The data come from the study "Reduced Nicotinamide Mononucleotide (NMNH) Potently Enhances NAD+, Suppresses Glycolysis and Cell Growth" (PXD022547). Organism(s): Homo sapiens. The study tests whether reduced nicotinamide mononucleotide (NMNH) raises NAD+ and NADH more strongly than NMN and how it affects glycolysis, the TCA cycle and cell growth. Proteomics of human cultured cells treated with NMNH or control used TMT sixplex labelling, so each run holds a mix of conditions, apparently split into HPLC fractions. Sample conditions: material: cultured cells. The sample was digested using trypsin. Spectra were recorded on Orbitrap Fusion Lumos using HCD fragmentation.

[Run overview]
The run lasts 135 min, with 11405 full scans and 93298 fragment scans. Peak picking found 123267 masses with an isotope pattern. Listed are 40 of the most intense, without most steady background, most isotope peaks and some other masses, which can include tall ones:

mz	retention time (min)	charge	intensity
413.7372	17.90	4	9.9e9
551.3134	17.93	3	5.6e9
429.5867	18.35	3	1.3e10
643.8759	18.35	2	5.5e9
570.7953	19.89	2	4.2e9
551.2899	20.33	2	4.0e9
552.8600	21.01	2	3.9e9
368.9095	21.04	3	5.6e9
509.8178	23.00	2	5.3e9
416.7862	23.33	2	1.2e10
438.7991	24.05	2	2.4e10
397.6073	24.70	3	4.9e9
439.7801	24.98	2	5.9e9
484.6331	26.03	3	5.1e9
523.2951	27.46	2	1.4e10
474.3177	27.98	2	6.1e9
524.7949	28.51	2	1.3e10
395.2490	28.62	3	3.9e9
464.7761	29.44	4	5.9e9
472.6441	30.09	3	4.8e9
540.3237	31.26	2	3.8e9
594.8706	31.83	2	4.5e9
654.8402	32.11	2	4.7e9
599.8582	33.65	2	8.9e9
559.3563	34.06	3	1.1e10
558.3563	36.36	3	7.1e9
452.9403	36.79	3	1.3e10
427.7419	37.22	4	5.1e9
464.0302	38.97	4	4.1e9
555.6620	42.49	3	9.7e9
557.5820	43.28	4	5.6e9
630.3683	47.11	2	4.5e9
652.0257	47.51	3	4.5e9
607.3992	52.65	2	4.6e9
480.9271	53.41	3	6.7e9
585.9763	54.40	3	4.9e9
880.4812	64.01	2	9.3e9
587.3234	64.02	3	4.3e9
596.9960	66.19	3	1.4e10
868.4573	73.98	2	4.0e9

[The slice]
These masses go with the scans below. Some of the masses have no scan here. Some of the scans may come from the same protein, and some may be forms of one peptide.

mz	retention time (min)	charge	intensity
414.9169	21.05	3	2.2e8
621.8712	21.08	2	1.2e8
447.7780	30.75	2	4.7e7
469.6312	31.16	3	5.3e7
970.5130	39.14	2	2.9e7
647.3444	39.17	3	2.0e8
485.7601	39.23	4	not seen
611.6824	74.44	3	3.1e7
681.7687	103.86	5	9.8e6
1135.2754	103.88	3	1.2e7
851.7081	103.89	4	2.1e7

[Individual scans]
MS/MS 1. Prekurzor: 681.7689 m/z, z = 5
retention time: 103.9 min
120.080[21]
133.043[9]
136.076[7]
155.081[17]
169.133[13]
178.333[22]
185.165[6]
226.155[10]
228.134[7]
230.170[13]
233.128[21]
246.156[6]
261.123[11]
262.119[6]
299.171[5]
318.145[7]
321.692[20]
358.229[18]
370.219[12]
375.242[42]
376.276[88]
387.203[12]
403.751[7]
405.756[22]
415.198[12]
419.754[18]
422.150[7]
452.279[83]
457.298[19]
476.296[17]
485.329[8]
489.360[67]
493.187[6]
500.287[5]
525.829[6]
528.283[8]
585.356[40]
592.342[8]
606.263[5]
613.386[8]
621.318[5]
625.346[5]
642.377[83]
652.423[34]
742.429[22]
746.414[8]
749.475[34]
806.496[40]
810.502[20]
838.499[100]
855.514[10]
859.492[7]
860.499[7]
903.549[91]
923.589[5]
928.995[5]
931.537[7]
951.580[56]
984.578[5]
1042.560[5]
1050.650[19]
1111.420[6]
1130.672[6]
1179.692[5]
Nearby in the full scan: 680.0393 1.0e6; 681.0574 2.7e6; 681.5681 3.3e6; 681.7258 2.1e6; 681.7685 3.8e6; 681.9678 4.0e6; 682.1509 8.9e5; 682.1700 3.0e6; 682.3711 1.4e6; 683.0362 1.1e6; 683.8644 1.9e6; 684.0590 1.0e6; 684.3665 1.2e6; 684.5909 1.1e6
Proposed sequence: (+229.16)-QVQGPVLVEDTC(+57.02)LC(+57.02)FNALGGLPGPYIK(+229.16) isolated at M+1, firm, 99%
Source protein: Inosine triphosphate pyrophosphatase (ITPA, Q9BY32)
Assignments: 120.080 is imm. F; 133.043 is imm. C(cam); 136.076 is imm. Y; 155.081 is int(GP); 228.134 is int(VQ); 230.170 is whole tag; 233.128 is int(PY-CO); 261.123 is int(PY); 262.119 is int(FN); 299.171 is int(NAL); 318.145 is int(GPY); 358.229 is b1; 375.242 is y4²⁺; 376.276 is y1; 403.751 is y5²⁺; 415.198 is int(PGPY); 422.150 is int(C(+57.02)FN); 452.279 is y6²⁺; 457.298 is b2; 489.360 is y2; 493.187 is int(C(+57.02)FNA); 528.283 is int(PGPYI); 585.356 is b3; 625.346 is b4-NH3; 642.377 is b4; 652.423 is y3; 749.475 is y4; 806.496 is y5; 810.502 is a6; 838.499 is b6; 903.549 is y6; 923.589 is a7; 951.580 is b7; 1050.650 is b8; 1130.672 is y9; 1179.692 is b9

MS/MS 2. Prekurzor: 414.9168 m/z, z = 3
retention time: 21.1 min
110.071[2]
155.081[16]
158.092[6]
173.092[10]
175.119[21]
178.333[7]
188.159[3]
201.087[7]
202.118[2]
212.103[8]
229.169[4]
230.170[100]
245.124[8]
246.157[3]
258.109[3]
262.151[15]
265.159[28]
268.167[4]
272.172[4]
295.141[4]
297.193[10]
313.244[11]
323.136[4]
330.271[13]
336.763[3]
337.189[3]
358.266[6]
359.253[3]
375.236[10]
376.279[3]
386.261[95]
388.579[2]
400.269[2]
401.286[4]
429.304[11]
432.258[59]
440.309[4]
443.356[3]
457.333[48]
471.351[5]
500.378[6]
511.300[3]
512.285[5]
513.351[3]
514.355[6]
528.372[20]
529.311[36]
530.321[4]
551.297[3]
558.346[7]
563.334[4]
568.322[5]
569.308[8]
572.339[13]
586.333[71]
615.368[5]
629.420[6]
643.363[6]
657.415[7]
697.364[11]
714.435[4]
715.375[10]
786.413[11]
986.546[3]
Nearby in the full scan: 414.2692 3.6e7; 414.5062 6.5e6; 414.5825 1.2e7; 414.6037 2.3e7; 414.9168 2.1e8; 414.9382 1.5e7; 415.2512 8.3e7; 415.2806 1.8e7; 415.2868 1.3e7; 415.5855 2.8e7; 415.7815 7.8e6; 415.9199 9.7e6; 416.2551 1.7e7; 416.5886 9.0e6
Proposed sequence: (+229.16)-LNTVPNLSR, firm, 98%
Source protein: Protein FAM193B (FAM193B, Q96PV7)
Assignments: 158.092 is y1-NH3; 175.119 is y1; 230.170 is whole tag; 245.124 is y2-NH3; 262.151 is y2; 375.236 is y3; 429.304 is a2; 558.346 is b3; 568.322 is y5-H2O; 569.308 is y5-NH3; 586.333 is y5; 629.420 is a4; 657.415 is b4

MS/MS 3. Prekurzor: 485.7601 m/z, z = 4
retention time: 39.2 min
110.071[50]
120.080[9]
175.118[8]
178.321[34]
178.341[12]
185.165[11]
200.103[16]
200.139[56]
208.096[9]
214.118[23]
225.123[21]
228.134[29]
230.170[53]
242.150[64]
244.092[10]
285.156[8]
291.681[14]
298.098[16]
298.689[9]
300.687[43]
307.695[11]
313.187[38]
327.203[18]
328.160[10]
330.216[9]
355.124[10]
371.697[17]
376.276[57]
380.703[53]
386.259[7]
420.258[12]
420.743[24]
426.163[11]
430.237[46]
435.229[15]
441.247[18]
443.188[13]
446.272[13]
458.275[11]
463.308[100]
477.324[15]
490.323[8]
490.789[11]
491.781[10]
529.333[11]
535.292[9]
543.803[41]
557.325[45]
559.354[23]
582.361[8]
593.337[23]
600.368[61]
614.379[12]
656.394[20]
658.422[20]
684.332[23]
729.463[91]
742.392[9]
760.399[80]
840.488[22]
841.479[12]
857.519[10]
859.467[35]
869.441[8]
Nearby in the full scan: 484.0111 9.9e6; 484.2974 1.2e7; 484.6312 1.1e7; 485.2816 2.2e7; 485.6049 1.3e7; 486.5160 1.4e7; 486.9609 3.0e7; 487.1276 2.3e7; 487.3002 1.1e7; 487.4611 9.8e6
Proposed sequence: LQAQQDAVNIVC(+57.02)HSK(+229.16), firm, 99%
Source protein: 26S proteasome non-ATPase regulatory subunit 4 (PSMD4, P55036)
Assignments: 110.071 is imm. H; 200.103 is int(QA); 200.139 is int(NI-CO); 214.118 is int(VN); 225.123 is b2-NH3; 228.134 is int(NI); 230.170 is whole tag; 242.150 is b2; 244.092 is int(QD); 285.156 is int(AVN); 291.681 is y3-H2O²⁺; 298.098 is int(C(+57.02)H); 300.687 is y3²⁺; 313.187 is b3; 327.203 is int(VNI); 328.160 is int(QAQ); 371.697 is y4-H2O²⁺; 376.276 is y1; 380.703 is y4²⁺; 430.237 is y5²⁺; 441.247 is b4; 443.188 is int(AQQD); 463.308 is y2; 535.292 is y7-NH3²⁺; 543.803 is y7²⁺; 582.361 is y3-H2O; 593.337 is y8²⁺; 600.368 is y3; 684.332 is b6; 742.392 is y4-H2O; 760.399 is y4; 859.467 is y5

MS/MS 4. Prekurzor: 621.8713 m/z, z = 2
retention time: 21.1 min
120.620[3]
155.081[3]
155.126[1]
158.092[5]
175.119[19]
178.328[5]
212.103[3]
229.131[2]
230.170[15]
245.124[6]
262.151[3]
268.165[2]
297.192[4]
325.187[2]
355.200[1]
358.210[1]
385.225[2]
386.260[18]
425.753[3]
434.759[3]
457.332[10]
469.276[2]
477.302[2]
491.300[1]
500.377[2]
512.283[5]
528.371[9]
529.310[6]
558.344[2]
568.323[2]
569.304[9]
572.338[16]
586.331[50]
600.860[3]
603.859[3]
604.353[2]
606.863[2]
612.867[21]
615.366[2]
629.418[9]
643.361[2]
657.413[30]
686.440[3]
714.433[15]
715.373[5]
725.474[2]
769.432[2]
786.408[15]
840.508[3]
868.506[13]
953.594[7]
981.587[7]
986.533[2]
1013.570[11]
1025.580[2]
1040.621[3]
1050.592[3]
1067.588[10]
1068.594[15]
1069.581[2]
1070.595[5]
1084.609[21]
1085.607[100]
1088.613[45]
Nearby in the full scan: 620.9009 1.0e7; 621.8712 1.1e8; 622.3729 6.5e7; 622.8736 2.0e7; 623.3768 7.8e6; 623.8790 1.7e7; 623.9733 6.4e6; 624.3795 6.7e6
The same neutral mass as scan 2, at another charge and at about the same time. Recurring here: scan 2's b3, b4, y1, y2 and y5.
Proposed sequence: (+229.16)-LNTVPNLSR, firm, 99%
Source protein: Protein FAM193B (FAM193B, Q96PV7)
Assignments: 158.092 is y1-NH3; 175.119 is y1; 230.170 is whole tag; 245.124 is y2-NH3; 262.151 is y2; 325.187 is int(PNL); 358.210 is y3-NH3; 558.344 is b3; 568.323 is y5-H2O; 569.304 is y5-NH3; 586.331 is y5; 612.867 is precursor-H2O²⁺; 629.418 is a4; 657.413 is b4; 840.508 is a6; 868.506 is b6; 953.594 is a7; 981.587 is b7

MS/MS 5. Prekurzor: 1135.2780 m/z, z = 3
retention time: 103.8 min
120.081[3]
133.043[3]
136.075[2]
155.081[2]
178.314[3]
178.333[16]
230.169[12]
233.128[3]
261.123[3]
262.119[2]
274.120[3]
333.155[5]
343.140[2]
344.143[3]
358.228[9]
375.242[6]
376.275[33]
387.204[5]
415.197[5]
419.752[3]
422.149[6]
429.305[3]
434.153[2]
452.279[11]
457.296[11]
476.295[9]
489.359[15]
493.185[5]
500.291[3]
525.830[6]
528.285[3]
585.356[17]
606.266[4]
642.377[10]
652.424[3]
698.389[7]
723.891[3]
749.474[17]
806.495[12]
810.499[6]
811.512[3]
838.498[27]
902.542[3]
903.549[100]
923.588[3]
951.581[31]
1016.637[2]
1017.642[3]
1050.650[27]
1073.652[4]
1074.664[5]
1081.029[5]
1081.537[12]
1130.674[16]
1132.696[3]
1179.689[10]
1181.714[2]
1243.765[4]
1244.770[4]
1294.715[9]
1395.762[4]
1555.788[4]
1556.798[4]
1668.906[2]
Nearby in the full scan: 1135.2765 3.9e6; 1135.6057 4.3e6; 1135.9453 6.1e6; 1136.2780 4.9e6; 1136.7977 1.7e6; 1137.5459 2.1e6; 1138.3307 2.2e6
Proposed sequence: (+229.16)-QVQGPVLVEDTC(+57.02)LC(+57.02)FNALGGLPGPYIK(+229.16), firm, 99%
Source protein: Inosine triphosphate pyrophosphatase (ITPA, Q9BY32)
Assignments: 120.081 is imm. F; 133.043 is imm. C(cam); 136.075 is imm. Y; 155.081 is int(GP); 230.169 is whole tag; 233.128 is int(PY-CO); 261.123 is int(PY); 262.119 is int(FN); 274.120 is int(C(+57.02)L); 333.155 is int(FNA); 344.143 is int(VED); 358.228 is b1; 375.242 is y4²⁺; 376.275 is y1; 415.197 is int(PGPY); 422.149 is int(C(+57.02)FN); 429.305 is a2; 434.153 is int(C(+57.02)LC(+57.02)); 452.279 is y6²⁺; 457.296 is b2; 489.359 is y2; 493.185 is int(C(+57.02)FNA); 528.285 is int(PGPYI); 585.356 is b3; 642.377 is b4; 652.424 is y3; 749.474 is y4; 806.495 is y5; 810.499 is a6; 838.498 is b6; 903.549 is y6; 923.588 is a7; 951.581 is b7; 1016.637 is y7; 1050.650 is b8; 1073.652 is y8; 1074.664 is y8 M+1; 1130.674 is y9; 1179.689 is b9; 1243.765 is y10; 1244.770 is y10 M+1; 1294.715 is b10; 1395.762 is b11; 1555.788 is b12; 1556.798 is b12 M+1

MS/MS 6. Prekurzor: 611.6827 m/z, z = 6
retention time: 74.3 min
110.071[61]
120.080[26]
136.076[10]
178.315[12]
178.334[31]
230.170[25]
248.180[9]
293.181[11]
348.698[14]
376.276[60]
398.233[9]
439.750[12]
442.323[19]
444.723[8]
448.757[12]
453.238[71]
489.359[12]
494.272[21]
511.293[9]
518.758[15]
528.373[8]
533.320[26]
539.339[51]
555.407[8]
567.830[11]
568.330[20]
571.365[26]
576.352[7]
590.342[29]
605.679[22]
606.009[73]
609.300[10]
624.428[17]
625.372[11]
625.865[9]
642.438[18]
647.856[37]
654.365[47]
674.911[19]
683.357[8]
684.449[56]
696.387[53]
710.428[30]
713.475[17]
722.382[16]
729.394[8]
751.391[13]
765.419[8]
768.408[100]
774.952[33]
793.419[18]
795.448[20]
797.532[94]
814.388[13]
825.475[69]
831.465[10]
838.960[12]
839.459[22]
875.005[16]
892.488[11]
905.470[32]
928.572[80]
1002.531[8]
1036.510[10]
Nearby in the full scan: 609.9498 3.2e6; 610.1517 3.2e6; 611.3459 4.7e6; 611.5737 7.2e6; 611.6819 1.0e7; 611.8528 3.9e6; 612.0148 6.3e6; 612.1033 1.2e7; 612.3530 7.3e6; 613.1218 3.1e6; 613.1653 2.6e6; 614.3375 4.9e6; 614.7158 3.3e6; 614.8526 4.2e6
Proposed sequence: unidentified

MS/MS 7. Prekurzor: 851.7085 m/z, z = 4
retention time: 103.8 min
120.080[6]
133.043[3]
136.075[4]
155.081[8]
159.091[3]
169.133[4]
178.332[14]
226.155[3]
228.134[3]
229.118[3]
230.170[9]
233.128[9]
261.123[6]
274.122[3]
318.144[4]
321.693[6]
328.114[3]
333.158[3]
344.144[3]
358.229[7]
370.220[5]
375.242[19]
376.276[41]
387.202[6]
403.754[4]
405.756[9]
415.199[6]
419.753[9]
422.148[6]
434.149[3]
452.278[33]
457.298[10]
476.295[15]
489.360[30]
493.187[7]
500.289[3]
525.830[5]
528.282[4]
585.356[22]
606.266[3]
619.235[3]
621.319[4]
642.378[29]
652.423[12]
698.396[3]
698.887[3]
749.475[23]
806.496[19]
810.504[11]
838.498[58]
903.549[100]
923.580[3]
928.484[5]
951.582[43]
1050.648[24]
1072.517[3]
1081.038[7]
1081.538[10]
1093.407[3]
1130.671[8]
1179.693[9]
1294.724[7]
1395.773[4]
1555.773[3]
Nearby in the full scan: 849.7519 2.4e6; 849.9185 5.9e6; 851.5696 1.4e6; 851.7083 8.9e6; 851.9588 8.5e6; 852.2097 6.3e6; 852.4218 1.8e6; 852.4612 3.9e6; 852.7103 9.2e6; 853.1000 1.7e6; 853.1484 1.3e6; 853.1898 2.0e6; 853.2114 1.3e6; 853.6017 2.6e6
The same neutral mass as scan 5, at another charge and at about the same time. Recurring here: that scan's y2, y3, y4, y4²⁺, y5, y6, y6²⁺ and y9.
Proposed sequence: (+229.16)-QVQGPVLVEDTC(+57.02)LC(+57.02)FNALGGLPGPYIK(+229.16), firm, 99%
Source protein: Inosine triphosphate pyrophosphatase (ITPA, Q9BY32)
Assignments: 120.080 is imm. F; 133.043 is imm. C(cam); 136.075 is imm. Y; 155.081 is int(GP); 228.134 is int(VQ); 229.118 is int(VE); 230.170 is whole tag; 233.128 is int(PY-CO); 261.123 is int(PY); 274.122 is int(C(+57.02)L); 318.144 is int(GPY); 333.158 is int(FNA); 344.144 is int(VED); 358.229 is b1; 375.242 is y4²⁺; 376.276 is y1; 403.754 is y5²⁺; 415.199 is int(PGPY); 422.148 is int(C(+57.02)FN); 434.149 is int(C(+57.02)LC(+57.02)); 452.278 is y6²⁺; 457.298 is b2; 489.360 is y2; 493.187 is int(C(+57.02)FNA); 528.282 is int(PGPYI); 585.356 is b3; 642.378 is b4; 652.423 is y3; 749.475 is y4; 806.496 is y5; 810.504 is a6; 838.498 is b6; 903.549 is y6; 951.582 is b7; 1050.648 is b8; 1130.671 is y9; 1179.693 is b9; 1294.724 is b10; 1395.773 is b11

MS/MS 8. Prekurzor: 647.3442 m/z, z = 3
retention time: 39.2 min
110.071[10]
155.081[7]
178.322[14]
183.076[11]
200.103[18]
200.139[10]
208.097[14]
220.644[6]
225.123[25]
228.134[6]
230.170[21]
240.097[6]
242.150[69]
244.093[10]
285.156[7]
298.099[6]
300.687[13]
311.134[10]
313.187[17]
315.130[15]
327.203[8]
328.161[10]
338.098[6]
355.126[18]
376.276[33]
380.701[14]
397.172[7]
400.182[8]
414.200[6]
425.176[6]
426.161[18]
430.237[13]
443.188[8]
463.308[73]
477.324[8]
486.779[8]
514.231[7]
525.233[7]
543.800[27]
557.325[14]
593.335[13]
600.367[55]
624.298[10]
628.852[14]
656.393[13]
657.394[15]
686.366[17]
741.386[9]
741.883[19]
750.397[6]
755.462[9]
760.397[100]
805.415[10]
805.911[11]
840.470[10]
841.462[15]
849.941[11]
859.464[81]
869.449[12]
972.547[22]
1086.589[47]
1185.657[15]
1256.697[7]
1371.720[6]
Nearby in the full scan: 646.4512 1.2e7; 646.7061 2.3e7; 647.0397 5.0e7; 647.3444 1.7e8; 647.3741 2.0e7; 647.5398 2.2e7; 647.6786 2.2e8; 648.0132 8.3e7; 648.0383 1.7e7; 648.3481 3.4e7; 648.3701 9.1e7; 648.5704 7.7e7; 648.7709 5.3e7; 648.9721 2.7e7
The same neutral mass as scan 3, in a different charge state and at about the same time. The peaks in common include scan 3's y3, y3²⁺, y4, y4²⁺, y5, y5²⁺, y7²⁺ and y8²⁺.
Proposed sequence: LQAQQDAVNIVC(+57.02)HSK(+229.16), firm, 99%
Source protein: 26S proteasome non-ATPase regulatory subunit 4 (PSMD4, P55036)
Assignments: 110.071 is imm. H; 200.103 is int(QA); 200.139 is int(NI-CO); 225.123 is b2-NH3; 228.134 is int(NI); 230.170 is whole tag; 242.150 is b2; 244.093 is int(QD); 285.156 is int(AVN); 298.099 is int(C(+57.02)H); 300.687 is y3²⁺; 313.187 is b3; 315.130 is int(QDA); 327.203 is int(VNI); 328.161 is int(QAQ); 376.276 is y1; 380.701 is y4²⁺; 400.182 is int(DAVN); 414.200 is int(QDAV); 430.237 is y5²⁺; 443.188 is int(AQQD); 463.308 is y2; 486.779 is y6²⁺; 543.800 is y7²⁺; 593.335 is y8²⁺; 600.367 is y3; 628.852 is y9²⁺; 686.366 is y10²⁺; 741.386 is y11-H2O²⁺; 741.883 is y11-NH3²⁺; 750.397 is y11²⁺; 760.397 is y4; 805.415 is y12-H2O²⁺; 805.911 is y12-NH3²⁺; 841.462 is y5-H2O; 849.941 is y13²⁺; 859.464 is y5; 972.547 is y6; 1086.589 is y7; 1185.657 is y8; 1256.697 is y9; 1371.720 is y10

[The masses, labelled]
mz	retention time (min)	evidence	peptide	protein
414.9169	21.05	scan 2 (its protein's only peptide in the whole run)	(+229.16)-LNTVPNLSR	FAM193B (rests on one peptide)
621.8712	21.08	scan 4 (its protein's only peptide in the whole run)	(+229.16)-LNTVPNLSR	FAM193B (rests on one peptide)
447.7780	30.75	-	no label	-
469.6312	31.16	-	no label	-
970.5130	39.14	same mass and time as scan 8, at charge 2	LQAQQDAVNIVC(+57.02)HSK(+229.16)	PSMD4
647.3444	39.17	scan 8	LQAQQDAVNIVC(+57.02)HSK(+229.16)	PSMD4
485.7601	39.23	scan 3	LQAQQDAVNIVC(+57.02)HSK(+229.16)	PSMD4
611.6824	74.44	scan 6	no label	-
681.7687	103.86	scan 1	(+229.16)-QVQGPVLVEDTC(+57.02)LC(+57.02)FNALGGLPGPYIK(+229.16) isolated at M+1	ITPA
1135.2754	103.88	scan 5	(+229.16)-QVQGPVLVEDTC(+57.02)LC(+57.02)FNALGGLPGPYIK(+229.16)	ITPA
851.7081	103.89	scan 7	(+229.16)-QVQGPVLVEDTC(+57.02)LC(+57.02)FNALGGLPGPYIK(+229.16)	ITPA